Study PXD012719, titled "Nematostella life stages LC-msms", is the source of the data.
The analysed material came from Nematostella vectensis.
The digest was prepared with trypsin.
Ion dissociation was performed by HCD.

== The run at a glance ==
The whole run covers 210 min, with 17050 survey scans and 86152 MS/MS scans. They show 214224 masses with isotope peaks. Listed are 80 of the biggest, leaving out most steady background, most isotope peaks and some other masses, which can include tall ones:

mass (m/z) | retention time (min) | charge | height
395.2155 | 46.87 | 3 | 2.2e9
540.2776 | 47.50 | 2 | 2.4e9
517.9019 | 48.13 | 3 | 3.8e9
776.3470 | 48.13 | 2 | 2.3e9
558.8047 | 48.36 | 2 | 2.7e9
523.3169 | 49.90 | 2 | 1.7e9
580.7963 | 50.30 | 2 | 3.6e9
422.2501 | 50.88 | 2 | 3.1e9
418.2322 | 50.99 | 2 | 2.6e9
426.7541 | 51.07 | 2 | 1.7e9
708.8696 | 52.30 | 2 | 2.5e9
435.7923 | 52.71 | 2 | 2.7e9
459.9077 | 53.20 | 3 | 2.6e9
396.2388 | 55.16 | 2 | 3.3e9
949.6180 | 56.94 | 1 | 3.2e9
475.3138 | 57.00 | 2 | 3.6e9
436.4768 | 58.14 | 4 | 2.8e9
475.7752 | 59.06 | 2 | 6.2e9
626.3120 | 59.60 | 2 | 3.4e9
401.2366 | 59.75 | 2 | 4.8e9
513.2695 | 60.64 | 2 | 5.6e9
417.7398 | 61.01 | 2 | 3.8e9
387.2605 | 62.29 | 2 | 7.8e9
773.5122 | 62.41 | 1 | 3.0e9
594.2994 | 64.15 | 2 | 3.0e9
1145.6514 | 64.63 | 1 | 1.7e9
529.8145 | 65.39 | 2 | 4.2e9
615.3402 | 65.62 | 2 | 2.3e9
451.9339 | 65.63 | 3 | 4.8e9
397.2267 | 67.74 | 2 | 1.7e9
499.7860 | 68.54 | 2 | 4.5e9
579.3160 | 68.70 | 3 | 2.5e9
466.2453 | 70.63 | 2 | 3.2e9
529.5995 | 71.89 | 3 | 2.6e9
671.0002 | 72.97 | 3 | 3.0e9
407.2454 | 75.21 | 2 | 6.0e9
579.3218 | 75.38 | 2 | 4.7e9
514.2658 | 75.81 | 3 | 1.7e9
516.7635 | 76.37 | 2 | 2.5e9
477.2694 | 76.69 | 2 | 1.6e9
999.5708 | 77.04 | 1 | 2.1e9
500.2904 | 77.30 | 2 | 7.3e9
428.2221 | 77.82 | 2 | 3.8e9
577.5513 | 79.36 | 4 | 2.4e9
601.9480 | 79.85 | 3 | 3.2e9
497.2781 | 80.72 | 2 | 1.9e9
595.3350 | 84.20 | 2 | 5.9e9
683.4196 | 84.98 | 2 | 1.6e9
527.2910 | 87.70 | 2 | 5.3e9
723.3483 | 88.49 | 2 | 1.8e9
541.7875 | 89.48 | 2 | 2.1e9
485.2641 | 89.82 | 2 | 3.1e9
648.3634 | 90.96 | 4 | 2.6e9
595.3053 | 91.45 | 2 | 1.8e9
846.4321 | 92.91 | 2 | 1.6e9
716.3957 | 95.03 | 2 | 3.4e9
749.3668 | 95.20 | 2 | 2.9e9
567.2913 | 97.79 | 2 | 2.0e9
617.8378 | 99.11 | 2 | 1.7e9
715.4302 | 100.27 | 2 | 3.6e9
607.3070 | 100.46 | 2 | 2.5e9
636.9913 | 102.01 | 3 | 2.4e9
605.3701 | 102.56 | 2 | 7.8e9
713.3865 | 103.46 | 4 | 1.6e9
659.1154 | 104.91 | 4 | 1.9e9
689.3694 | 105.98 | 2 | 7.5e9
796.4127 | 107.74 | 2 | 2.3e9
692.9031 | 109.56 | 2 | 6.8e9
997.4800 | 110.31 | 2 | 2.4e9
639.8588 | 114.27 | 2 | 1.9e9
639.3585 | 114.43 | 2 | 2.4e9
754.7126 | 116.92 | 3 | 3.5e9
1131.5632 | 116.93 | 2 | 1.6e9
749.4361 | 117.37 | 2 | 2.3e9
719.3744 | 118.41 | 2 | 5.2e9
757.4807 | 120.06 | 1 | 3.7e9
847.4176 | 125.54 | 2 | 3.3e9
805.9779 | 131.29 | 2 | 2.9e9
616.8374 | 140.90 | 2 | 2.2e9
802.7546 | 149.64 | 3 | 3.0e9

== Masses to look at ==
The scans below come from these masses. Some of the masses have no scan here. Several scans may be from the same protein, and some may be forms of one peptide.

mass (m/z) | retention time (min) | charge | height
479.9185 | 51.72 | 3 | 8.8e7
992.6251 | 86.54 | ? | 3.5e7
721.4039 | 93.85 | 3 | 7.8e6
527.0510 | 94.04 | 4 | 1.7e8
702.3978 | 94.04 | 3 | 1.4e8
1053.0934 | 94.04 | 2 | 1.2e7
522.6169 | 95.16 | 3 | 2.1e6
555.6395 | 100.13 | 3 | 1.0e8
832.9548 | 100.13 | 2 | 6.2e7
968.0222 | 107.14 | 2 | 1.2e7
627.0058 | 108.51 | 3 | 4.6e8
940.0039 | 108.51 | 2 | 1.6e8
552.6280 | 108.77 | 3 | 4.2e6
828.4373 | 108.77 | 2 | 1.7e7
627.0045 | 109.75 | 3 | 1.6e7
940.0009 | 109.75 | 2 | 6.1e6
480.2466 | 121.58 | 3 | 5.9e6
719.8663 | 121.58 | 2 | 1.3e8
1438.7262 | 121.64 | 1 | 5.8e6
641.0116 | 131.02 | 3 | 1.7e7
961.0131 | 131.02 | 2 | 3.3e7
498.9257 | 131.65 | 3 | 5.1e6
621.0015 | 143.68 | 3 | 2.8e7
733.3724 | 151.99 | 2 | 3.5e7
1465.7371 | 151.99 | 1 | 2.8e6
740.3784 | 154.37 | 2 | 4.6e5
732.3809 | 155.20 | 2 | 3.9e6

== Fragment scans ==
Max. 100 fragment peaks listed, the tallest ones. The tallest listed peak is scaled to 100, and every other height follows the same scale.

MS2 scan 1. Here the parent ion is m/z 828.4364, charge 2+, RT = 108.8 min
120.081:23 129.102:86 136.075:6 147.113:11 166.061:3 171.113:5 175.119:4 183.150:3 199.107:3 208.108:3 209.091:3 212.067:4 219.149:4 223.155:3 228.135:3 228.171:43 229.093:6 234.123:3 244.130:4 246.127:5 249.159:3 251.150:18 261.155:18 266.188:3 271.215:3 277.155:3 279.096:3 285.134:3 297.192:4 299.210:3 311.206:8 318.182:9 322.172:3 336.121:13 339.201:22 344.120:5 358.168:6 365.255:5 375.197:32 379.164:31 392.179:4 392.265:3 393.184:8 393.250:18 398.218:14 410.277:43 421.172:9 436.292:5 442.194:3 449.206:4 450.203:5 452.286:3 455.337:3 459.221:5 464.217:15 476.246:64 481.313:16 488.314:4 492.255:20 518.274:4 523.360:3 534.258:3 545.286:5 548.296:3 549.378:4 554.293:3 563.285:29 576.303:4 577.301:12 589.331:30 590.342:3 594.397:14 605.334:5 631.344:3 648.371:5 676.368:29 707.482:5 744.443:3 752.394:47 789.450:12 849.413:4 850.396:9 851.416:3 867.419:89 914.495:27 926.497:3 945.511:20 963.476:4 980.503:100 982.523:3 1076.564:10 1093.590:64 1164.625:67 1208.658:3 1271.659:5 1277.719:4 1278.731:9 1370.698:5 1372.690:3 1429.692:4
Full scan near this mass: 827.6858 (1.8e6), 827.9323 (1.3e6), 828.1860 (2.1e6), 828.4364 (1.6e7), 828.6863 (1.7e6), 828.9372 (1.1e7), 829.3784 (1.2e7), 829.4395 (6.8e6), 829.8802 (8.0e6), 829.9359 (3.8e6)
Candidate sequences:
  VKC(+47.98)LALLDYLTNNK - 85%
Source protein: Vitellogenin (NEMVEDRAFT_v1g205229, A7S177)
Ions assigned:
* 147.113 = y1 +K
* 261.155 = y2 +N
* 375.197 = y3 +N
* 476.246 = y4 +T
* 589.331 = y5 +L
* 752.394 = y6 +Y
* 867.419 = y7 +D
* 980.503 = y8 +L
* 1093.590 = y9 +L
* 1164.625 = y10 +A
* 1277.719 = y11 +L
* 228.171 = b2 +VK
* 379.164 = b3 +C(+47.98)
* 563.285 = b5 +LA
* 676.368 = b6 +L
* 789.450 = b7 +L
* 129.102 = y1-H2O
* 244.130 = y2-NH3
* 358.168 = y3-NH3
* 459.221 = y4-NH3
* 849.413 = y7-H2O
* 850.396 = y7-NH3
* 963.476 = y8-NH3
* 1076.564 = y9-NH3
* 648.371 = a6
* 229.093 = internal NN
* 249.159 = internal YL-CO
* 277.155 = internal YL
* 279.096 = internal DY
* 336.121 = internal C(+47.98)LA
* 392.179 = internal LDY
* 449.206 = internal C(+47.98)LAL
* 464.217 = internal KC(+47.98)LA
* 136.075 = Y immonium

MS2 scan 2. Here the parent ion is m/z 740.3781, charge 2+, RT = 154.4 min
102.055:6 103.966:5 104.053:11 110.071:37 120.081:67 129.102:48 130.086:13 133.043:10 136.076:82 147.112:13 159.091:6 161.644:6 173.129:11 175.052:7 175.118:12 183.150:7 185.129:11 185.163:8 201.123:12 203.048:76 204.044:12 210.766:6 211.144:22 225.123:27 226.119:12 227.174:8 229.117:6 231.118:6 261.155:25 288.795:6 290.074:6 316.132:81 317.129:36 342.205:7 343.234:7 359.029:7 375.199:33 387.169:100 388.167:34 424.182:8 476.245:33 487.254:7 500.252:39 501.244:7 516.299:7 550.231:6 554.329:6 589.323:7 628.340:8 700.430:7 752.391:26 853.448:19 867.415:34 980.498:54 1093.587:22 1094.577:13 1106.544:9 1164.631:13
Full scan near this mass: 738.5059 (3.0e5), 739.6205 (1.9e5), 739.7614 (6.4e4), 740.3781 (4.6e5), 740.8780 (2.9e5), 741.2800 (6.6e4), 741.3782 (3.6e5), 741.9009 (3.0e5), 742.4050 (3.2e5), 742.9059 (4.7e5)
Against scan 1, the neutral mass is about 176.12 Da lighter. The peaks in common include scan 1's y3, y4, y5, y6, y7, y8, y9 and y10. Moved by the same mass: that scan's b3 to 203.048 (b1 here), b5 to 387.169 (b3 here), b6 to 500.252 (b4 here).
Candidate sequences:
  (+42.01)-C(+57.02)LALLDYLTNNK - 90%
Source protein: Vitellogenin (NEMVEDRAFT_v1g205229, A7S177)
Ions assigned:
* 147.112 = y1 +K
* 261.155 = y2 +N
* 375.199 = y3 +N
* 476.245 = y4 +T
* 589.323 = y5 +L
* 752.391 = y6 +Y
* 867.415 = y7 +D
* 980.498 = y8 +L
* 1093.587 = y9 +L
* 1164.631 = y10 +A
* 203.048 = b1 +(+42.01)-C(+57.02)
* 316.132 = b2 +L
* 387.169 = b3 +A
* 500.252 = b4 +L
* 129.102 = y1-H2O
* 130.086 = y1-NH3
* 175.052 = a1
* 185.129 = internal LA
* 201.123 = internal LD-CO
* 227.174 = internal LL
* 229.117 = internal LD
* 133.043 = C(cam) immonium
* 136.076 = Y immonium

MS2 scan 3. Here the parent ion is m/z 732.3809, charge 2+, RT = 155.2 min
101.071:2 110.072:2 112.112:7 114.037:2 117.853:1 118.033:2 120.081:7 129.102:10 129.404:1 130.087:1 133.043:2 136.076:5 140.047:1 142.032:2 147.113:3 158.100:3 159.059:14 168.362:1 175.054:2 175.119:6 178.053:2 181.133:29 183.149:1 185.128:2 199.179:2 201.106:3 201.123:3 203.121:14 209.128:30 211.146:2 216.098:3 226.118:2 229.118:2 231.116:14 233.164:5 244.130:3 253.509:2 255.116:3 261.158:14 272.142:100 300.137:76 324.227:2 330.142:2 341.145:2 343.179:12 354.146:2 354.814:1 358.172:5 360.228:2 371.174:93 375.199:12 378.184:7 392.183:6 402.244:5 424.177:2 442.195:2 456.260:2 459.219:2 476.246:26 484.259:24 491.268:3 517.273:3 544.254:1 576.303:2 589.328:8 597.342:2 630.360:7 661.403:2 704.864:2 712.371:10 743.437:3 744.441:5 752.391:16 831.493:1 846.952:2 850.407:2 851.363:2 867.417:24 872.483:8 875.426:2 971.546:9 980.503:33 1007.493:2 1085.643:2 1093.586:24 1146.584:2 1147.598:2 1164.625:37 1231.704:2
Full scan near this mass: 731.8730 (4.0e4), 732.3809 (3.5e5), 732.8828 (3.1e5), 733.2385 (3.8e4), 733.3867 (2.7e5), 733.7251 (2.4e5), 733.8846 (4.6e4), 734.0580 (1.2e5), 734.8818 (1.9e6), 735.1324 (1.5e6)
Relative to scan 2, the neutral mass is about 15.99 Da lighter. Shared peaks include that scan's y3, y4, y5, y6, y7, y8, y9 and y10. Shifted by that mass: scan 2's b2 to 300.137, b3 to 371.174, b4 to 484.259.
Candidate sequences:
  (+26.02)-C(+57.02)LALLDYLTNNK - 90%
Source protein: Vitellogenin (NEMVEDRAFT_v1g205229, A7S177)
Ions assigned:
* 147.113 = y1 +K
* 261.158 = y2 +N
* 375.199 = y3 +N
* 476.246 = y4 +T
* 589.328 = y5 +L
* 752.391 = y6 +Y
* 867.417 = y7 +D
* 980.503 = y8 +L
* 1093.586 = y9 +L
* 1164.625 = y10 +A
* 300.137 = b2 +(+26.02)-C(+57.02)L
* 371.174 = b3 +A
* 484.259 = b4 +L
* 597.342 = b5 +L
* 712.371 = b6 +D
* 875.426 = b7 +Y
* 129.102 = y1-H2O
* 130.087 = y1-NH3
* 244.130 = y2-NH3
* 358.172 = y3-NH3
* 459.219 = y4-NH3
* 1147.598 = y10-NH3
* 159.059 = a1
* 272.142 = a2
* 343.179 = a3
* 456.260 = a4
* 185.128 = internal LA
* 201.123 = internal LD-CO
* 216.098 = internal TN
* 229.118 = internal LD
* 330.142 = internal TNN
* 392.183 = internal LDY
* 133.043 = C(cam) immonium
* 136.076 = Y immonium

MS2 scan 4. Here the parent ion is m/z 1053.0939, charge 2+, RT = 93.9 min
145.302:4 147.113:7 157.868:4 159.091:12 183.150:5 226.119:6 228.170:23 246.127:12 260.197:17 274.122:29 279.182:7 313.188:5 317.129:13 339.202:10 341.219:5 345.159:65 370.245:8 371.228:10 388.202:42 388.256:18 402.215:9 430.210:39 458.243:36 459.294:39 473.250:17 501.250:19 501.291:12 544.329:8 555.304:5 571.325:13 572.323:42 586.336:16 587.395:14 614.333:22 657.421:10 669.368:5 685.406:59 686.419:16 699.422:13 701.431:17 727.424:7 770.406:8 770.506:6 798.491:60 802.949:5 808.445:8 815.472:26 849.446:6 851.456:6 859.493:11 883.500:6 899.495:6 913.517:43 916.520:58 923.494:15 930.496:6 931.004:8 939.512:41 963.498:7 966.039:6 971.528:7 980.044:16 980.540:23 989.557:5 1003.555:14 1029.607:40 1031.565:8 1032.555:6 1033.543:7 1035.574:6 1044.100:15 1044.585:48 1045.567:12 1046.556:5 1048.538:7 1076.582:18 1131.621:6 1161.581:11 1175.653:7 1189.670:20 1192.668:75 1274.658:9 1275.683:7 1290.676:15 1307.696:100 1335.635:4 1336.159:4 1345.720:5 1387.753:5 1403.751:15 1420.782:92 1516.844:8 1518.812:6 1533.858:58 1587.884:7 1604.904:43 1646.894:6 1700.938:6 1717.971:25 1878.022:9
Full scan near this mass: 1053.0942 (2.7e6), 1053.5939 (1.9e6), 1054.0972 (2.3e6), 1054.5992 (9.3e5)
Candidate sequences:
  VKC(+57.02)LALLDYLTNNKAQLK - 99%
Source protein: Vitellogenin (NEMVEDRAFT_v1g205229, A7S177)
Ions assigned:
* 147.113 = y1 +K
* 260.197 = y2 +L
* 388.256 = y3 +Q
* 459.294 = y4 +A
* 701.431 = y6 +NK
* 815.472 = y7 +N
* 916.520 = y8 +T
* 1029.607 = y9 +L
* 1192.668 = y10 +Y
* 1307.696 = y11 +D
* 1420.782 = y12 +L
* 1533.858 = y13 +L
* 1604.904 = y14 +A
* 802.949 = y14++
* 1717.971 = y15 +L
* 859.493 = y15++
* 1878.022 = y16 +C(+57.02)
* 939.512 = y16++
* 1003.555 = y17++ +K
* 228.170 = b2 +VK
* 388.202 = b3 +C(+57.02)
* 572.323 = b5 +LA
* 685.406 = b6 +L
* 798.491 = b7 +L
* 913.517 = b8 +D
* 1076.582 = b9 +Y
* 1189.670 = b10 +L
* 1518.812 = b13 +TNN
* 1646.894 = b14 +K
* 923.494 = b16++ +AQ
* 980.044 = b17++ +L
* 370.245 = y3-H2O
* 371.228 = y3-NH3
* 899.495 = y8-NH3
* 1175.653 = y10-NH3
* 1290.676 = y11-NH3
* 1403.751 = y12-NH3
* 1516.844 = y13-NH3
* 1587.884 = y14-NH3
* 931.004 = y16-NH3++
* 586.336 = b10-H2O++
* 971.528 = b17-NH3++
* 544.329 = a5
* 1044.585 = parent-NH3++
* 246.127 = internal C(+57.02)L-CO
* 274.122 = internal C(+57.02)L
* 313.188 = internal AQL
* 345.159 = internal C(+57.02)LA
* 402.215 = internal KC(+57.02)L
* 458.243 = internal C(+57.02)LAL
* 980.540 = b17++ M+1

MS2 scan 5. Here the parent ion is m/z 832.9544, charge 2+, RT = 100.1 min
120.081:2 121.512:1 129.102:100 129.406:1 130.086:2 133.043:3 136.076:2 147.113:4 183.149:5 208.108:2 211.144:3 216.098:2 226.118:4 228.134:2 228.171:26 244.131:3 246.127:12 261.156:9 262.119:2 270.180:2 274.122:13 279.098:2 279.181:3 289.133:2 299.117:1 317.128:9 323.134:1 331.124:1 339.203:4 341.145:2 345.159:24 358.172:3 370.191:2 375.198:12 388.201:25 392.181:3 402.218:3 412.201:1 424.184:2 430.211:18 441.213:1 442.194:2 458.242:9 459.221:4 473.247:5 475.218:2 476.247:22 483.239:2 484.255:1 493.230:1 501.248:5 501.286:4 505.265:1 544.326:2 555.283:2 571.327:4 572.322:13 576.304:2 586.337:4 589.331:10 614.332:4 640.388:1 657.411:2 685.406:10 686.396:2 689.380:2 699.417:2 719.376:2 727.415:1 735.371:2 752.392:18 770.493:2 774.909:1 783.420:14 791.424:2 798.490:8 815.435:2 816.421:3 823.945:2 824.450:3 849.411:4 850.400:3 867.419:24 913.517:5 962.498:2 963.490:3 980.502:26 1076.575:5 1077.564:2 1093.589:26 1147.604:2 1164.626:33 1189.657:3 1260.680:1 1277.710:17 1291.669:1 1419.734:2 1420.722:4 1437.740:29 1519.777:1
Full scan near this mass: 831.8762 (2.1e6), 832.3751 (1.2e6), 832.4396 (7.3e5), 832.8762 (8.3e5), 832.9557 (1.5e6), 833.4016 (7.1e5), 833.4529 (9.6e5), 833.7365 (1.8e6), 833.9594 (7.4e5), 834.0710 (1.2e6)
Relative to scan 1, this peptide measures about 9.04 Da heavier. Recurring here: scan 1's y4, y5, y6, y7, y8, y9, y10 and y11. Moved by the same mass: scan 1's b3 to 388.201, b5 to 572.322, b6 to 685.406, b7 to 798.490.
Candidate sequences:
  VKC(+57.02)LALLDYLTNNK - 99%
Source protein: Vitellogenin (NEMVEDRAFT_v1g205229, A7S177)
Ions assigned:
* 147.113 = y1 +K
* 261.156 = y2 +N
* 375.198 = y3 +N
* 476.247 = y4 +T
* 589.331 = y5 +L
* 752.392 = y6 +Y
* 867.419 = y7 +D
* 980.502 = y8 +L
* 1093.589 = y9 +L
* 1164.626 = y10 +A
* 1277.710 = y11 +L
* 1437.740 = y12 +C(+57.02)
* 719.376 = y12++
* 783.420 = y13++ +K
* 228.171 = b2 +VK
* 388.201 = b3 +C(+57.02)
* 501.286 = b4 +L
* 572.322 = b5 +A
* 685.406 = b6 +L
* 798.490 = b7 +L
* 913.517 = b8 +D
* 1076.575 = b9 +Y
* 1189.657 = b10 +L
* 129.102 = y1-H2O
* 130.086 = y1-NH3
* 244.131 = y2-NH3
* 358.172 = y3-NH3
* 459.221 = y4-NH3
* 735.371 = y6-NH3
* 849.411 = y7-H2O
* 850.400 = y7-NH3
* 962.498 = y8-H2O
* 1147.604 = y10-NH3
* 1260.680 = y11-NH3
* 1419.734 = y12-H2O
* 1420.722 = y12-NH3
* 774.909 = y13-NH3++
* 211.144 = b2-NH3
* 370.191 = b3-H2O
* 484.255 = b4-NH3
* 544.326 = a5
* 657.411 = a6
* 770.493 = a7
* 823.945 = parent-H2O++
* 216.098 = internal TN
* 246.127 = internal C(+57.02)L-CO
* 274.122 = internal C(+57.02)L
* 279.098 = internal DY
* 289.133 = internal KC(+57.02)
* 345.159 = internal C(+57.02)LA
* 392.181 = internal LDY
* 402.218 = internal KC(+57.02)L
* 458.242 = internal C(+57.02)LAL
* 493.230 = internal DYLT
* 505.265 = internal LLDY
* 133.043 = C(cam) immonium
* 136.076 = Y immonium
* 824.450 = parent-H2O++ M+1

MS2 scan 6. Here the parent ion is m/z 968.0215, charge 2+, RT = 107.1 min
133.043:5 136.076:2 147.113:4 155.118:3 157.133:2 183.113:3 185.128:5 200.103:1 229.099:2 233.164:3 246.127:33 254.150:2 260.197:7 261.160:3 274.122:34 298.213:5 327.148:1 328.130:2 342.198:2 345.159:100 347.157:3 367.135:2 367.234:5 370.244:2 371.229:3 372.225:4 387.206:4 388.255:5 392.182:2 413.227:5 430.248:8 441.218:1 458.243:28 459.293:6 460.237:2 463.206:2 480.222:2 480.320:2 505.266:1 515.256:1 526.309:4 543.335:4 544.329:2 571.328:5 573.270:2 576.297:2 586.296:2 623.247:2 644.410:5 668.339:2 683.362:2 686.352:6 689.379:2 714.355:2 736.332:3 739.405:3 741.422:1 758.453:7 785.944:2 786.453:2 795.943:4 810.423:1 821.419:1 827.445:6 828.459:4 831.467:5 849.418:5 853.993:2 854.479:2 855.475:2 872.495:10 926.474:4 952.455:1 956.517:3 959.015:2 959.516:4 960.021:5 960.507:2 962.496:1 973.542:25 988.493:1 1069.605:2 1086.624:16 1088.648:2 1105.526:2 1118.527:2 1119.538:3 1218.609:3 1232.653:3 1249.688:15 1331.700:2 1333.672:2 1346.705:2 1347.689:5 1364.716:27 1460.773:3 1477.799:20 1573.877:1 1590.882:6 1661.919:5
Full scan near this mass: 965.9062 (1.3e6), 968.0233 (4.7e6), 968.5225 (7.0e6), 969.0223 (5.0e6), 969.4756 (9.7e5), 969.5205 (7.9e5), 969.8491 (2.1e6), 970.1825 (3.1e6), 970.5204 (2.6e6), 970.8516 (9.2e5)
Relative to scan 4, this peptide measures about 170.14 Da lighter. Recurring here: that scan's y1, y2, y3 and y4.
Candidate sequences:
  C(+57.02)LALLDYLTNNK(+57.02)AQLK - 90%
Source protein: Vitellogenin (NEMVEDRAFT_v1g205229, A7S177)
Ions assigned:
* 147.113 = y1 +K
* 260.197 = y2 +L
* 388.255 = y3 +Q
* 459.293 = y4 +A
* 644.410 = y5 +K(+57.02)
* 758.453 = y6 +N
* 872.495 = y7 +N
* 973.542 = y8 +T
* 1086.624 = y9 +L
* 1249.688 = y10 +Y
* 1364.716 = y11 +D
* 1477.799 = y12 +L
* 739.405 = y12++
* 1590.882 = y13 +L
* 795.943 = y13++
* 1661.919 = y14 +A
* 831.467 = y14++
* 274.122 = b2 +C(+57.02)L
* 345.159 = b3 +A
* 458.243 = b4 +L
* 571.328 = b5 +L
* 686.352 = b6 +D
* 849.418 = b7 +Y
* 962.496 = b8 +L
* 370.244 = y3-H2O
* 371.229 = y3-NH3
* 741.422 = y6-NH3
* 855.475 = y7-NH3
* 956.517 = y8-NH3
* 1069.605 = y9-NH3
* 1232.653 = y10-NH3
* 1346.705 = y11-H2O
* 1347.689 = y11-NH3
* 1460.773 = y12-NH3
* 327.148 = b3-H2O
* 668.339 = b6-H2O
* 133.043 = a1
* 246.127 = a2
* 430.248 = a4
* 543.335 = a5
* 821.419 = a7
* 959.015 = parent-H2O++
* 959.516 = parent-NH3++
* 157.133 = internal LA-CO
* 185.128 = internal LA
* 200.103 = internal AQ
* 298.213 = internal LAL
* 392.182 = internal LDY
* 505.266 = internal LLDY
* 515.256 = internal TNNK(+57.02)
* 136.076 = Y immonium
* 960.021 = parent-NH3++ M+1

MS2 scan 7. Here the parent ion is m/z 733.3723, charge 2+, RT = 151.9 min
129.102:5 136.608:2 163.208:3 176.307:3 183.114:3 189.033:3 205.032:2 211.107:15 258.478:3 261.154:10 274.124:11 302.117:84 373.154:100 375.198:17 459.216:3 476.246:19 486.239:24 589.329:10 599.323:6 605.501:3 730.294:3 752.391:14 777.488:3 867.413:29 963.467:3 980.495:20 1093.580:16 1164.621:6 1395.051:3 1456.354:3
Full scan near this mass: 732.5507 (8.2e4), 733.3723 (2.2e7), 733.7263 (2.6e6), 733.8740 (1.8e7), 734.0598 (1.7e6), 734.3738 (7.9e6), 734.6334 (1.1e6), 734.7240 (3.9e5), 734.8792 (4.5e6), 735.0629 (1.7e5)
Compared with scan 3, this peptide measures about 1.98 Da heavier. Recurring here: scan 3's y3, y4, y5, y6, y7, y8, y9 and y10. Moved by the same mass: that scan's b2 to 302.117, b3 to 373.154, b4 to 486.239, b5 to 599.323.
Candidate sequences:
  (+27.99)-C(+57.02)LALLDYLTNNK - 90%
Source protein: Vitellogenin (NEMVEDRAFT_v1g205229, A7S177)
Ions assigned:
* 261.154 = y2 +NK
* 375.198 = y3 +N
* 476.246 = y4 +T
* 589.329 = y5 +L
* 752.391 = y6 +Y
* 867.413 = y7 +D
* 980.495 = y8 +L
* 1093.580 = y9 +L
* 1164.621 = y10 +A
* 189.033 = b1 +(+27.99)-C(+57.02)
* 302.117 = b2 +L
* 373.154 = b3 +A
* 486.239 = b4 +L
* 599.323 = b5 +L
* 129.102 = y1-H2O
* 459.216 = y4-NH3
* 963.467 = y8-NH3
* 274.124 = a2

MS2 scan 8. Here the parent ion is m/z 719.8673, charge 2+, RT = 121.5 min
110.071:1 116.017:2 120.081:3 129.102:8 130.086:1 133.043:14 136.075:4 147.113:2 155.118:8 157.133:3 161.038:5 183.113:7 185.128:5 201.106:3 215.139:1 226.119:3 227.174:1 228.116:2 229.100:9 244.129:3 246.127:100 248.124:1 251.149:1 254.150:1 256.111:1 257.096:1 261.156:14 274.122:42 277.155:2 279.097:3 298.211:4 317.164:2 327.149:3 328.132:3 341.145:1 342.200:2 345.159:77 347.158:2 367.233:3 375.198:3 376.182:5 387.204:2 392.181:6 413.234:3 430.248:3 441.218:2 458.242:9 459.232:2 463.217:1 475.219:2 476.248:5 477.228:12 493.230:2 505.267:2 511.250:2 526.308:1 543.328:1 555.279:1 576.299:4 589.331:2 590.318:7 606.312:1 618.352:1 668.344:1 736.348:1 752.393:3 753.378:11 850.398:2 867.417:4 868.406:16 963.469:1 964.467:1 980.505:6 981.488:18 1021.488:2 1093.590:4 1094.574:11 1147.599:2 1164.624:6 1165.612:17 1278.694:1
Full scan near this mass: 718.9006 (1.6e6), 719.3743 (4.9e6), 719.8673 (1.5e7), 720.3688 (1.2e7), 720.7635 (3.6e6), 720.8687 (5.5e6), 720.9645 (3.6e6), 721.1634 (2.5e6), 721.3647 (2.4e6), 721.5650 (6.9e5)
Compared with scan 6, the neutral mass is about 496.31 Da lighter. The peaks in common include scan 6's b2, b3, b4 and y1. Shifted by that mass: scan 6's y7 to 376.182 (y3 here), y8 to 477.228 (y4 here), y9 to 590.318 (y5 here), y10 to 753.378 (y6 here), y11 to 868.406 (y7 here).
Candidate sequences:
  C(+57.02)LALLDYLTN(+0.98)NK - 98%
Source protein: Vitellogenin (NEMVEDRAFT_v1g205229, A7S177)
Ions assigned:
* 147.113 = y1 +K
* 261.156 = y2 +N
* 376.182 = y3 +N(+0.98)
* 477.228 = y4 +T
* 590.318 = y5 +L
* 753.378 = y6 +Y
* 868.406 = y7 +D
* 981.488 = y8 +L
* 1094.574 = y9 +L
* 1165.612 = y10 +A
* 1278.694 = y11 +L
* 274.122 = b2 +C(+57.02)L
* 345.159 = b3 +A
* 458.242 = b4 +L
* 129.102 = y1-H2O
* 130.086 = y1-NH3
* 244.129 = y2-NH3
* 736.348 = y6-NH3
* 850.398 = y7-H2O
* 963.469 = y8-H2O
* 964.467 = y8-NH3
* 1147.599 = y10-H2O
* 256.111 = b2-H2O
* 327.149 = b3-H2O
* 668.344 = b6-H2O
* 133.043 = a1
* 246.127 = a2
* 317.164 = a3
* 430.248 = a4
* 157.133 = internal LA-CO
* 185.128 = internal LA
* 215.139 = internal LT
* 227.174 = internal LL
* 277.155 = internal YL
* 279.097 = internal DY
* 298.211 = internal LAL
* 342.200 = internal LLD
* 392.181 = internal LDY
* 493.230 = internal DYLT
* 505.267 = internal LLDY
* 136.075 = Y immonium

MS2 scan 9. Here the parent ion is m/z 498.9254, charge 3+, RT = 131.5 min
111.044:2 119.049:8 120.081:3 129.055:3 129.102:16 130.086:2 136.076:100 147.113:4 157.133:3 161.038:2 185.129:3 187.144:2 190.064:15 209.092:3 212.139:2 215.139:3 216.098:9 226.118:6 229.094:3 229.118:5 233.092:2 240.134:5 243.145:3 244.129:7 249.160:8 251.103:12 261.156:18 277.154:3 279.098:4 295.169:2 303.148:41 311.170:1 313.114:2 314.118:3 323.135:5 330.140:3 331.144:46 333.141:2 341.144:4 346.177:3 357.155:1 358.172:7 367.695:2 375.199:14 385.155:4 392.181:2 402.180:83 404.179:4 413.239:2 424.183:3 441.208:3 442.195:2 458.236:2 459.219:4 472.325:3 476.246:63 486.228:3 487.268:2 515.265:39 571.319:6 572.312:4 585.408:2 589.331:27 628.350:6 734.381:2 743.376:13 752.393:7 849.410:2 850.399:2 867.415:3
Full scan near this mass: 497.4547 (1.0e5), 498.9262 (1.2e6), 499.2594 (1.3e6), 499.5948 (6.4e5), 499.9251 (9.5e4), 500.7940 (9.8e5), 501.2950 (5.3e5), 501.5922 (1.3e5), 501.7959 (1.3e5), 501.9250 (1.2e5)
Relative to scan 2, this peptide measures about 15.01 Da heavier. The peaks in common include that scan's y1, y2, y3, y4, y5, y6 and y7. Shifted by that mass: that scan's b2 to 331.144, b3 to 402.180, b4 to 515.265.
Candidate sequences:
  (+57.02)-C(+57.02)LALLDYLTNNK - 75%
Source protein: Vitellogenin (NEMVEDRAFT_v1g205229, A7S177), if the peptide is right
Ions assigned:
* 147.113 = y1 +K
* 261.156 = y2 +N
* 375.199 = y3 +N
* 476.246 = y4 +T
* 589.331 = y5 +L
* 295.169 = y5++
* 752.393 = y6 +Y
* 867.415 = y7 +D
* 331.144 = b2 +(+57.02)-C(+57.02)L
* 402.180 = b3 +A
* 515.265 = b4 +L
* 628.350 = b5 +L
* 743.376 = b6 +D
* 129.102 = y1-H2O
* 130.086 = y1-NH3
* 243.145 = y2-H2O
* 244.129 = y2-NH3
* 358.172 = y3-NH3
* 458.236 = y4-H2O
* 459.219 = y4-NH3
* 571.319 = y5-H2O
* 734.381 = y6-H2O
* 367.695 = y6-H2O++
* 849.410 = y7-H2O
* 850.399 = y7-NH3
* 190.064 = a1
* 303.148 = a2
* 487.268 = a4
* 157.133 = internal LA-CO
* 185.129 = internal LA
* 187.144 = internal LT-CO
* 215.139 = internal LT
* 216.098 = internal TN
* 229.094 = internal NN
* 229.118 = internal LD
* 249.160 = internal YL-CO
* 251.103 = internal DY-CO
* 277.154 = internal YL
* 279.098 = internal DY
* 330.140 = internal TNN
* 392.181 = internal LDY
* 413.239 = internal ALLD
* 136.076 = Y immonium

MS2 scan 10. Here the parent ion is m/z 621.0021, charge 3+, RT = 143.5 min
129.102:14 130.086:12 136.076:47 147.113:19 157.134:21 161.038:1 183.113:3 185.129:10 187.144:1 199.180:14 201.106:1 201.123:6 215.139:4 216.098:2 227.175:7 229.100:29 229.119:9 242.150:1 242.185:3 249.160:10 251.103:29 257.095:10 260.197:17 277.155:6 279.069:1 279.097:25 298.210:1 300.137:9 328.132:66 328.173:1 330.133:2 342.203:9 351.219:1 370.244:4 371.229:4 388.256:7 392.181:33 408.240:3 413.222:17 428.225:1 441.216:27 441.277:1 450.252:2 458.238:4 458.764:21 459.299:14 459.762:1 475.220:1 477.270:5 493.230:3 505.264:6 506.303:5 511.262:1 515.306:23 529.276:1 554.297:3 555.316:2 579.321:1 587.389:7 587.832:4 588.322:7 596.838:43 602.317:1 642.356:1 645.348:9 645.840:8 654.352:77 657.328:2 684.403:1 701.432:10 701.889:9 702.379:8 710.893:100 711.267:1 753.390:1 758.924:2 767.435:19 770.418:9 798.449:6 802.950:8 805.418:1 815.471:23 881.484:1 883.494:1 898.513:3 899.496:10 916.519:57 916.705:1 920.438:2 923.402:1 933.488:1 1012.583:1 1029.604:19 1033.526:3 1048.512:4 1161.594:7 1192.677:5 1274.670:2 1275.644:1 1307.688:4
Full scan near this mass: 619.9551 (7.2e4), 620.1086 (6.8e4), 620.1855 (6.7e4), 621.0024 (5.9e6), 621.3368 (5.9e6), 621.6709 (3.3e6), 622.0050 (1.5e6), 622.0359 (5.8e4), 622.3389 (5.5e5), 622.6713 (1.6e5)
Against scan 6, this peptide measures about 74.04 Da lighter. Recurring here: that scan's y1, y2 and y3.
Candidate sequences:
  C(+39.99)LALLDYLTNNKAQLK - 75%
Source protein: Vitellogenin (NEMVEDRAFT_v1g205229, A7S177), if the peptide is right
Ions assigned:
* 147.113 = y1 +K
* 260.197 = y2 +L
* 388.256 = y3 +Q
* 587.389 = y5 +KA
* 701.432 = y6 +N
* 351.219 = y6++
* 815.471 = y7 +N
* 408.240 = y7++
* 916.519 = y8 +T
* 458.764 = y8++
* 1029.604 = y9 +L
* 515.306 = y9++
* 1192.677 = y10 +Y
* 596.838 = y10++
* 1307.688 = y11 +D
* 654.352 = y11++
* 710.893 = y12++ +L
* 767.435 = y13++ +L
* 802.950 = y14++ +A
* 257.095 = b2 +C(+39.99)L
* 328.132 = b3 +A
* 441.216 = b4 +L
* 554.297 = b5 +L
* 129.102 = y1-H2O
* 130.086 = y1-NH3
* 242.185 = y2-H2O
* 370.244 = y3-H2O
* 371.229 = y3-NH3
* 684.403 = y6-NH3
* 798.449 = y7-NH3
* 898.513 = y8-H2O
* 899.496 = y8-NH3
* 450.252 = y8-NH3++
* 1012.583 = y9-NH3
* 506.303 = y9-H2O++
* 587.832 = y10-H2O++
* 588.322 = y10-NH3++
* 645.348 = y11-H2O++
* 645.840 = y11-NH3++
* 701.889 = y12-H2O++
* 702.379 = y12-NH3++
* 758.924 = y13-NH3++
* 229.100 = a2
* 300.137 = a3
* 413.222 = a4
* 157.134 = internal LA-CO
* 185.129 = internal LA
* 187.144 = internal LT-CO
* 199.180 = internal LL-CO
* 201.123 = internal LD-CO
* 215.139 = internal LT
* 216.098 = internal TN
* 227.175 = internal LL
* 229.119 = internal LD
* 242.150 = internal QL
* 249.160 = internal YL-CO
* 251.103 = internal DY-CO
* 277.155 = internal YL
* 279.097 = internal DY
* 298.210 = internal LAL
* 342.203 = internal LLD
* 392.181 = internal LDY
* 428.225 = internal NNKA
* 458.238 = internal TNNK
* 493.230 = internal DYLT
* 505.264 = internal LLDY
* 136.076 = Y immonium

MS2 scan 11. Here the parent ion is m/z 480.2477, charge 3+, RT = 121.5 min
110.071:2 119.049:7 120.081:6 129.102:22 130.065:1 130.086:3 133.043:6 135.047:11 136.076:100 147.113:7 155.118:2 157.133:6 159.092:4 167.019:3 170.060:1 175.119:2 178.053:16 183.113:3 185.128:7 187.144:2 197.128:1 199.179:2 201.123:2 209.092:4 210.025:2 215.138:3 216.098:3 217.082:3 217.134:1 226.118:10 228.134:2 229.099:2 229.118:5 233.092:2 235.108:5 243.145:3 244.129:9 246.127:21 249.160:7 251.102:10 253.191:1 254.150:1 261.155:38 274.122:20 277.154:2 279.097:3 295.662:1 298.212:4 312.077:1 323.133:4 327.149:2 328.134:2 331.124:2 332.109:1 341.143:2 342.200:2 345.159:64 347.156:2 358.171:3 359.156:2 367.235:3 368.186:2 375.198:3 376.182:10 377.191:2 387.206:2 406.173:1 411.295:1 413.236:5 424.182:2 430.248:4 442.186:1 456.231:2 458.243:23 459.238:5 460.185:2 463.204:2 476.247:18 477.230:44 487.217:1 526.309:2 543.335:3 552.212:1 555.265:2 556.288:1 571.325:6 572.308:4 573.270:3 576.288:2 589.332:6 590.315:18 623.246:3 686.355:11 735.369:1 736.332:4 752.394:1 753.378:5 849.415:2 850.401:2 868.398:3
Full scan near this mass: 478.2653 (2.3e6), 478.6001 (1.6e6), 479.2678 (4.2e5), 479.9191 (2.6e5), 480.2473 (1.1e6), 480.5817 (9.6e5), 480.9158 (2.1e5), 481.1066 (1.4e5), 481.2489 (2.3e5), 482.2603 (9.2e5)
The same neutral mass as scan 8, in a different charge state and at about the same time. Shared peaks include scan 8's b4, y1, y2, y3, y4, y5, y6 and y7.
Candidate sequences:
  C(+57.02)LALLDYLTN(+0.98)NK - 99%
Source protein: Vitellogenin (NEMVEDRAFT_v1g205229, A7S177)
Ions assigned:
* 147.113 = y1 +K
* 261.155 = y2 +N
* 376.182 = y3 +N(+0.98)
* 477.230 = y4 +T
* 590.315 = y5 +L
* 295.662 = y5++
* 753.378 = y6 +Y
* 377.191 = y6++
* 868.398 = y7 +D
* 274.122 = b2 +C(+57.02)L
* 345.159 = b3 +A
* 458.243 = b4 +L
* 571.325 = b5 +L
* 686.355 = b6 +D
* 849.415 = b7 +Y
* 129.102 = y1-H2O
* 130.086 = y1-NH3
* 243.145 = y2-H2O
* 244.129 = y2-NH3
* 358.171 = y3-H2O
* 359.156 = y3-NH3
* 572.308 = y5-H2O
* 735.369 = y6-H2O
* 368.186 = y6-H2O++
* 850.401 = y7-H2O
* 327.149 = b3-H2O
* 133.043 = a1
* 246.127 = a2
* 430.248 = a4
* 543.335 = a5
* 157.133 = internal LA-CO
* 185.128 = internal LA
* 187.144 = internal LT-CO
* 197.128 = internal LT-H2O
* 201.123 = internal LD-CO
* 215.138 = internal LT
* 217.082 = internal TN(+0.98)
* 229.118 = internal LD
* 249.160 = internal YL-CO
* 251.102 = internal DY-CO
* 277.154 = internal YL
* 279.097 = internal DY
* 298.212 = internal LAL
* 331.124 = internal TN(+0.98)N
* 342.200 = internal LLD
* 411.295 = internal LALL
* 413.236 = internal ALLD
* 136.076 = Y immonium

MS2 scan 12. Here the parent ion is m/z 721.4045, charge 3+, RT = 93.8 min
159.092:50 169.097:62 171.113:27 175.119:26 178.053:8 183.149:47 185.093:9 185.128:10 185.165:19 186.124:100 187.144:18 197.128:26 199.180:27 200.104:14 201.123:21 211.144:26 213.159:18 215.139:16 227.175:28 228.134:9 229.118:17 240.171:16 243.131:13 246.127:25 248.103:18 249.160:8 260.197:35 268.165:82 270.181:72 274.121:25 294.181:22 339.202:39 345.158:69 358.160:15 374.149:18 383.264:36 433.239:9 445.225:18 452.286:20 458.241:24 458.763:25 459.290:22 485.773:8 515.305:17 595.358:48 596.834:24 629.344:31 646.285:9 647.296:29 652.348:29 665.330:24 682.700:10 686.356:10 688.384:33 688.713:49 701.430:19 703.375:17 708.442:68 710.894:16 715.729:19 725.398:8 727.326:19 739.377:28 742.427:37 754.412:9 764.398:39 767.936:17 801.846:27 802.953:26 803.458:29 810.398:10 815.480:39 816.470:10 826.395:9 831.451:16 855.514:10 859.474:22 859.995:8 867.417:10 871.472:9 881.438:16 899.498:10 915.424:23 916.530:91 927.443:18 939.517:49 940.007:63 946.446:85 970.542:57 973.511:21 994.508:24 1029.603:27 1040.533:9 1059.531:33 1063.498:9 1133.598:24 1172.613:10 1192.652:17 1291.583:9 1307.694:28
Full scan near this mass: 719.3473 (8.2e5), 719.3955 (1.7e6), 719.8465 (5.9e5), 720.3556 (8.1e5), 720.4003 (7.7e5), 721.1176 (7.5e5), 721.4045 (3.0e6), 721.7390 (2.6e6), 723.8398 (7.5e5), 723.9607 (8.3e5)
Against scan 4, this peptide measures about 57.02 Da heavier. Recurring here: scan 4's y6, y7, y8, y9, y10, y11, y14++ and y16++. Moved by the same mass: that scan's b3 to 445.225, b5 to 629.344, b6 to 742.427, b7 to 855.514, b8 to 970.542.
Candidate sequences:
  VK(+57.02)C(+57.02)LALLDYLTNNKAQLK - 65%
  (+57.02)-VKC(+57.02)LALLDYLTNNKAQLK - 5%
The site of the modification is ambiguous.
Source protein: Vitellogenin (NEMVEDRAFT_v1g205229, A7S177), if the peptide is right
Ions assigned under the best match:
* 260.197 = y2 +LK
* 459.290 = y4 +AQ
* 701.430 = y6 +NK
* 815.480 = y7 +N
* 916.530 = y8 +T
* 458.763 = y8++
* 1029.603 = y9 +L
* 515.305 = y9++
* 1192.652 = y10 +Y
* 596.834 = y10++
* 1307.694 = y11 +D
* 710.894 = y12++ +L
* 802.953 = y14++ +AL
* 939.517 = y16++ +C(+57.02)L
* 688.384 = y17+++ +K(+57.02)
* 445.225 = b3 +VK(+57.02)C(+57.02)
* 629.344 = b5 +LA
* 742.427 = b6 +L
* 855.514 = b7 +L
* 970.542 = b8 +D
* 485.773 = b8++
* 1133.598 = b9 +Y
* 899.498 = y8-NH3
* 268.165 = b2-NH3
* 725.398 = b6-NH3
* 715.729 = parent-NH3+++
* 345.158 = internal C(+57.02)LA
* 458.241 = internal C(+57.02)LAL
* 688.713 = y17+++ M+1
* 803.458 = y14++ M+1

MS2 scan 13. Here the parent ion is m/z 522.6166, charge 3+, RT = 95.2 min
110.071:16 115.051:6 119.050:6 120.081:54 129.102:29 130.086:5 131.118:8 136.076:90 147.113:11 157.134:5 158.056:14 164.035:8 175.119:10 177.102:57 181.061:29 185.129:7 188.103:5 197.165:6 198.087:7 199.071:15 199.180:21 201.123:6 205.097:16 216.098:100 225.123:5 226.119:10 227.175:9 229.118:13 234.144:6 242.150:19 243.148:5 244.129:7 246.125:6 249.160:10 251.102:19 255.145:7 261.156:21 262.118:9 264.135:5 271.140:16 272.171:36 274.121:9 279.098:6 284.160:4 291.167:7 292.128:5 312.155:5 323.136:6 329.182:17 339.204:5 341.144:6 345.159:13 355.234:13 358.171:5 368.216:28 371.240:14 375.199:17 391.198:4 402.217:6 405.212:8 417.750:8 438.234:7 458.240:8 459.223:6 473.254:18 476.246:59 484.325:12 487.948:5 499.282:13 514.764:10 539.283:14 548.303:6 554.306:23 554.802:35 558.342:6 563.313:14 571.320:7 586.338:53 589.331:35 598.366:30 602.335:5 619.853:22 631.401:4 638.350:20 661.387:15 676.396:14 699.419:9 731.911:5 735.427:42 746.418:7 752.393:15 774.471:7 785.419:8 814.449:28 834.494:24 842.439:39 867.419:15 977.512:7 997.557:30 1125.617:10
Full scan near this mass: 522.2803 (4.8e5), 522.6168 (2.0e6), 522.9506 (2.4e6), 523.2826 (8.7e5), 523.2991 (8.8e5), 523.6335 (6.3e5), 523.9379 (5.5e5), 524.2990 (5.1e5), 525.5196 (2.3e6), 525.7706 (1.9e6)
Against scan 5, the neutral mass is about 99.07 Da lighter. The peaks in common include that scan's y1, y2, y3, y4, y5, y6 and y7. Shifted by that mass: that scan's b4 to 402.217 (b3 here), b5 to 473.254 (b4 here), b6 to 586.338 (b5 here), b7 to 699.419 (b6 here), b8 to 814.449 (b7 here).
Candidate sequences:
  KC(+57.02)LALLDYLTNNK - 99%
Source protein: Vitellogenin (NEMVEDRAFT_v1g205229, A7S177)
Ions assigned:
* 147.113 = y1 +K
* 261.156 = y2 +N
* 375.199 = y3 +N
* 188.103 = y3++
* 476.246 = y4 +T
* 589.331 = y5 +L
* 752.393 = y6 +Y
* 867.419 = y7 +D
* 402.217 = b3 +KC(+57.02)L
* 473.254 = b4 +A
* 586.338 = b5 +L
* 699.419 = b6 +L
* 814.449 = b7 +D
* 977.512 = b8 +Y
* 129.102 = y1-H2O
* 130.086 = y1-NH3
* 244.129 = y2-NH3
* 358.171 = y3-NH3
* 458.240 = y4-H2O
* 459.223 = y4-NH3
* 571.320 = y5-H2O
* 558.342 = a5
* 329.182 = internal LTN
* 345.159 = internal C(+57.02)LA
* 136.076 = Y immonium

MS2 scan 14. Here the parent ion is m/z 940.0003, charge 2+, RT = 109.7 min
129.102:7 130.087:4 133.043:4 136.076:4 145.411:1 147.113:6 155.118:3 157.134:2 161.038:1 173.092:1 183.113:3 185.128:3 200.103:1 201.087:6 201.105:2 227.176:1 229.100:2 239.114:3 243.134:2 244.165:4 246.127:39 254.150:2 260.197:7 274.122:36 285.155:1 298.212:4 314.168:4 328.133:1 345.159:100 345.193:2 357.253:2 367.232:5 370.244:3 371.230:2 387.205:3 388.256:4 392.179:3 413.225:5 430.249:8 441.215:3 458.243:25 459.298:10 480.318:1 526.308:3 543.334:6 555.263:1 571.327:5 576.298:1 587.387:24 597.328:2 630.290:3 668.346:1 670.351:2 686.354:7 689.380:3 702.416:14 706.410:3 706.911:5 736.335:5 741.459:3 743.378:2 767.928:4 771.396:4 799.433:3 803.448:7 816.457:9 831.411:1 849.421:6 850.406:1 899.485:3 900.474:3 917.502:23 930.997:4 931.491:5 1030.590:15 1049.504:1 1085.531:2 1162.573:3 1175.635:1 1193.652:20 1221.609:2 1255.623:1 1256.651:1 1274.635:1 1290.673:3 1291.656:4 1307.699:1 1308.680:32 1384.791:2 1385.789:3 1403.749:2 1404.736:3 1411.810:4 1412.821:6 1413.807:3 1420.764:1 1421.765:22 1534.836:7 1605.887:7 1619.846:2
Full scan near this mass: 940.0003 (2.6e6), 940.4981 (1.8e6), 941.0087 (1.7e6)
Against scan 6, the neutral mass is about 56.04 Da lighter. The peaks in common include scan 6's b4, b5, b6, b7, y1, y2, y3 and y4. Moved by the same mass: scan 6's y6 to 702.416, y7 to 816.457, y8 to 917.502, y9 to 1030.590, y10 to 1193.652.
Candidate sequences:
  C(+57.02)LALLDYLTNN(+0.98)KAQLK - 98%
Source protein: Vitellogenin (NEMVEDRAFT_v1g205229, A7S177)
Ions assigned:
* 147.113 = y1 +K
* 260.197 = y2 +L
* 388.256 = y3 +Q
* 459.298 = y4 +A
* 587.387 = y5 +K
* 702.416 = y6 +N(+0.98)
* 816.457 = y7 +N
* 917.502 = y8 +T
* 1030.590 = y9 +L
* 1193.652 = y10 +Y
* 597.328 = y10++
* 1308.680 = y11 +D
* 1421.765 = y12 +L
* 1534.836 = y13 +L
* 767.928 = y13++
* 1605.887 = y14 +A
* 803.448 = y14++
* 274.122 = b2 +C(+57.02)L
* 345.159 = b3 +A
* 458.243 = b4 +L
* 571.327 = b5 +L
* 686.354 = b6 +D
* 849.421 = b7 +Y
* 129.102 = y1-H2O
* 130.087 = y1-NH3
* 370.244 = y3-H2O
* 371.230 = y3-NH3
* 799.433 = y7-NH3
* 900.474 = y8-NH3
* 1175.635 = y10-H2O
* 1290.673 = y11-H2O
* 1291.656 = y11-NH3
* 1403.749 = y12-H2O
* 1404.736 = y12-NH3
* 668.346 = b6-H2O
* 831.411 = b7-H2O
* 133.043 = a1
* 246.127 = a2
* 430.249 = a4
* 543.334 = a5
* 930.997 = parent-H2O++
* 931.491 = parent-NH3++
* 157.134 = internal LA-CO
* 185.128 = internal LA
* 200.103 = internal AQ
* 227.176 = internal LL
* 298.212 = internal LAL
* 392.179 = internal LDY
* 136.076 = Y immonium

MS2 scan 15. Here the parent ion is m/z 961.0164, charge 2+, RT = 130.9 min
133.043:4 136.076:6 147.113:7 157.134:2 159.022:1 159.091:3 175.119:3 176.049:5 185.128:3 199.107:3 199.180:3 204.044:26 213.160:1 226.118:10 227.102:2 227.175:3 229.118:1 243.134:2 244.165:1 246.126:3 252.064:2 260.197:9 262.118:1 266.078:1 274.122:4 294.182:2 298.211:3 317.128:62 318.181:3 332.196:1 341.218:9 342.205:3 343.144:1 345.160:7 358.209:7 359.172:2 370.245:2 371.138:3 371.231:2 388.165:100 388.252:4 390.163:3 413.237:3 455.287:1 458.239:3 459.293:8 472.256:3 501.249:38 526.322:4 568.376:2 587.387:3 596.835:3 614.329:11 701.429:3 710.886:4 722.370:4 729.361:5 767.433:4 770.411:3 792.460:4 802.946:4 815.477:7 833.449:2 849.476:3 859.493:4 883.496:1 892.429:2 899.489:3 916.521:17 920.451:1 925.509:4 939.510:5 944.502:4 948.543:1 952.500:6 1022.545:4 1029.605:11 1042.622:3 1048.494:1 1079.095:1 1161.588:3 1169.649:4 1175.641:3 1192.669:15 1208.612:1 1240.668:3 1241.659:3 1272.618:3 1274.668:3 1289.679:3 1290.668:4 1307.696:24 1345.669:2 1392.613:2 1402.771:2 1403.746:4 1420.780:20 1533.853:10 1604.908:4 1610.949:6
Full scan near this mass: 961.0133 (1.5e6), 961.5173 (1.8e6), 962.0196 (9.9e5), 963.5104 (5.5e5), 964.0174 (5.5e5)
Against scan 6, the neutral mass is about 14.01 Da lighter. The peaks in common include that scan's y1, y2, y3 and y4.
Candidate sequences:
  (+43.01)-C(+57.02)LALLDYLTNNKAQLK - 90%
Source protein: Vitellogenin (NEMVEDRAFT_v1g205229, A7S177)
Ions assigned:
* 147.113 = y1 +K
* 260.197 = y2 +L
* 388.252 = y3 +Q
* 459.293 = y4 +A
* 587.387 = y5 +K
* 701.429 = y6 +N
* 815.477 = y7 +N
* 916.521 = y8 +T
* 1029.605 = y9 +L
* 1192.669 = y10 +Y
* 596.835 = y10++
* 1307.696 = y11 +D
* 1420.780 = y12 +L
* 710.886 = y12++
* 1533.853 = y13 +L
* 767.433 = y13++
* 1604.908 = y14 +A
* 802.946 = y14++
* 859.493 = y15++ +L
* 204.044 = b1 +(+43.01)-C(+57.02)
* 317.128 = b2 +L
* 388.165 = b3 +A
* 501.249 = b4 +L
* 614.329 = b5 +L
* 729.361 = b6 +D
* 892.429 = b7 +Y
* 370.245 = y3-H2O
* 371.231 = y3-NH3
* 899.489 = y8-NH3
* 1175.641 = y10-NH3
* 1289.679 = y11-H2O
* 1290.668 = y11-NH3
* 1402.771 = y12-H2O
* 1403.746 = y12-NH3
* 176.049 = a1
* 952.500 = parent-NH3++
* 157.134 = internal LA-CO
* 185.128 = internal LA
* 199.180 = internal LL-CO
* 227.175 = internal LL
* 229.118 = internal LD
* 298.211 = internal LAL
* 413.237 = internal ALLD
* 133.043 = C(cam) immonium
* 136.076 = Y immonium

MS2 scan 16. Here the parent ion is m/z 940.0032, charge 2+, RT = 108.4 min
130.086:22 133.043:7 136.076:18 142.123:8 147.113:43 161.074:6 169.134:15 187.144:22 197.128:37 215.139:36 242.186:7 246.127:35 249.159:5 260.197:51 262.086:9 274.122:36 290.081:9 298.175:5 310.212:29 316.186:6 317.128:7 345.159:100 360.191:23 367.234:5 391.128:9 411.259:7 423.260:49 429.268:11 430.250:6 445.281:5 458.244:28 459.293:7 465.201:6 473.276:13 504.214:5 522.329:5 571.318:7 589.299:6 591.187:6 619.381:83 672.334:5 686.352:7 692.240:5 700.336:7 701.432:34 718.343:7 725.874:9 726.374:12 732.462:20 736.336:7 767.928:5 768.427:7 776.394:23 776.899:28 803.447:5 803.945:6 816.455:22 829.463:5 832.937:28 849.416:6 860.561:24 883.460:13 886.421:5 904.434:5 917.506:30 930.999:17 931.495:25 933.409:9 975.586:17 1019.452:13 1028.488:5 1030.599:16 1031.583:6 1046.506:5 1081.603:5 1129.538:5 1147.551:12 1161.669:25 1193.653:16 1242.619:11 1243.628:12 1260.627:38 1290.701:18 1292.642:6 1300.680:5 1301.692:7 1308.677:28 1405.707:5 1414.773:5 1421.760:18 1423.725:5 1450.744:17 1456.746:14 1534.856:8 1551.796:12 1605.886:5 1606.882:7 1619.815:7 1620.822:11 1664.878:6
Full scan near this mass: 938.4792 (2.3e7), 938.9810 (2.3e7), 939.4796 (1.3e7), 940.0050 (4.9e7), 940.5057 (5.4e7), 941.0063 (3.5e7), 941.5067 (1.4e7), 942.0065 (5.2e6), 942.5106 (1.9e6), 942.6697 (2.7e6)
The same precursor as scan 14. A modification may sit on another residue here, which would move the fragments between the two sites. Recurring here: scan 14's y9, y10, y11, y12, y13, y13++, y14 and y14++.
Candidate sequences:
  C(+57.02)LALLDYLTN(+0.98)NKAQLK - 95%
Source protein: Vitellogenin (NEMVEDRAFT_v1g205229, A7S177)
Ions assigned:
* 147.113 = y1 +K
* 260.197 = y2 +L
* 459.293 = y4 +AQ
* 701.432 = y6 +NK
* 816.455 = y7 +N(+0.98)
* 917.506 = y8 +T
* 1030.599 = y9 +L
* 1193.653 = y10 +Y
* 1308.677 = y11 +D
* 1421.760 = y12 +L
* 1534.856 = y13 +L
* 767.928 = y13++
* 1605.886 = y14 +A
* 803.447 = y14++
* 274.122 = b2 +C(+57.02)L
* 345.159 = b3 +A
* 458.244 = b4 +L
* 686.352 = b6 +LD
* 849.416 = b7 +Y
* 1619.815 = b14
* 130.086 = y1-NH3
* 242.186 = y2-H2O
* 133.043 = a1
* 246.127 = a2
* 430.250 = a4
* 930.999 = parent-H2O++
* 931.495 = parent-NH3++
* 136.076 = Y immonium
* 768.427 = y13++ M+1
* 803.945 = y14++ M+1
* 1606.882 = y14 M+1
* 1620.822 = b14 M+1

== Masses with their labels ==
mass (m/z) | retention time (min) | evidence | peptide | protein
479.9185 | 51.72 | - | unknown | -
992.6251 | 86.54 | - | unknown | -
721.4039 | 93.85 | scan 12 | VK(+57.02)C(+57.02)LALLDYLTNNKAQLK (uncertain) | Vitellogenin (A7S177), if the peptide is right
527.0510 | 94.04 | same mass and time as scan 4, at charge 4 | VKC(+57.02)LALLDYLTNNKAQLK | Vitellogenin (A7S177)
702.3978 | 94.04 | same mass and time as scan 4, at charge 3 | VKC(+57.02)LALLDYLTNNKAQLK | Vitellogenin (A7S177)
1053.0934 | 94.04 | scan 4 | VKC(+57.02)LALLDYLTNNKAQLK | Vitellogenin (A7S177)
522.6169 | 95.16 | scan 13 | KC(+57.02)LALLDYLTNNK | Vitellogenin (A7S177)
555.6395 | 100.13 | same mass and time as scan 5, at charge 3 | VKC(+57.02)LALLDYLTNNK | Vitellogenin (A7S177)
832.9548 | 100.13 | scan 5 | VKC(+57.02)LALLDYLTNNK | Vitellogenin (A7S177)
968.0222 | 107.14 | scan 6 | C(+57.02)LALLDYLTNNK(+57.02)AQLK | Vitellogenin (A7S177)
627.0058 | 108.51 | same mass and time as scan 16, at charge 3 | C(+57.02)LALLDYLTN(+0.98)NKAQLK | Vitellogenin (A7S177)
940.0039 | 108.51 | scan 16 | C(+57.02)LALLDYLTN(+0.98)NKAQLK | Vitellogenin (A7S177)
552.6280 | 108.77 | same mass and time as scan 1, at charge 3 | VKC(+47.98)LALLDYLTNNK | Vitellogenin (A7S177)
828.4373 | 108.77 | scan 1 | VKC(+47.98)LALLDYLTNNK | Vitellogenin (A7S177)
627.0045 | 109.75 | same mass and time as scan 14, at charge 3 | C(+57.02)LALLDYLTNN(+0.98)KAQLK | Vitellogenin (A7S177)
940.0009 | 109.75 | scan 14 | C(+57.02)LALLDYLTNN(+0.98)KAQLK | Vitellogenin (A7S177)
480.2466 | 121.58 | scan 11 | C(+57.02)LALLDYLTN(+0.98)NK | Vitellogenin (A7S177)
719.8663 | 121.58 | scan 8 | C(+57.02)LALLDYLTN(+0.98)NK | Vitellogenin (A7S177)
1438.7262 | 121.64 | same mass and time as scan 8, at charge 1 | C(+57.02)LALLDYLTN(+0.98)NK | Vitellogenin (A7S177)
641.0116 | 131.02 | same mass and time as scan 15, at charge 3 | (+43.01)-C(+57.02)LALLDYLTNNKAQLK | Vitellogenin (A7S177)
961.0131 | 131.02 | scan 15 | (+43.01)-C(+57.02)LALLDYLTNNKAQLK | Vitellogenin (A7S177)
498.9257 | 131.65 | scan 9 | (+57.02)-C(+57.02)LALLDYLTNNK (uncertain) | Vitellogenin (A7S177), if the peptide is right
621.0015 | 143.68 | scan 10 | C(+39.99)LALLDYLTNNKAQLK (uncertain) | Vitellogenin (A7S177), if the peptide is right
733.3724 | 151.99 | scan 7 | (+27.99)-C(+57.02)LALLDYLTNNK | Vitellogenin (A7S177)
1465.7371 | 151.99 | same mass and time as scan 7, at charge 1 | (+27.99)-C(+57.02)LALLDYLTNNK | Vitellogenin (A7S177)
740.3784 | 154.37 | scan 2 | (+42.01)-C(+57.02)LALLDYLTNNK | Vitellogenin (A7S177)
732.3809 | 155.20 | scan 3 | (+26.02)-C(+57.02)LALLDYLTNNK | Vitellogenin (A7S177)

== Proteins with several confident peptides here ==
- Scans 1, 2, 3, 4, 5, 6, 7, 8, 11, 13, 14, 15 and 16: 5 peptides of Vitellogenin (NEMVEDRAFT_v1g205229, A7S177). These scans cover residues 46-63 of its 1488 residues. Scans 9, 10 and 12 may belong here too.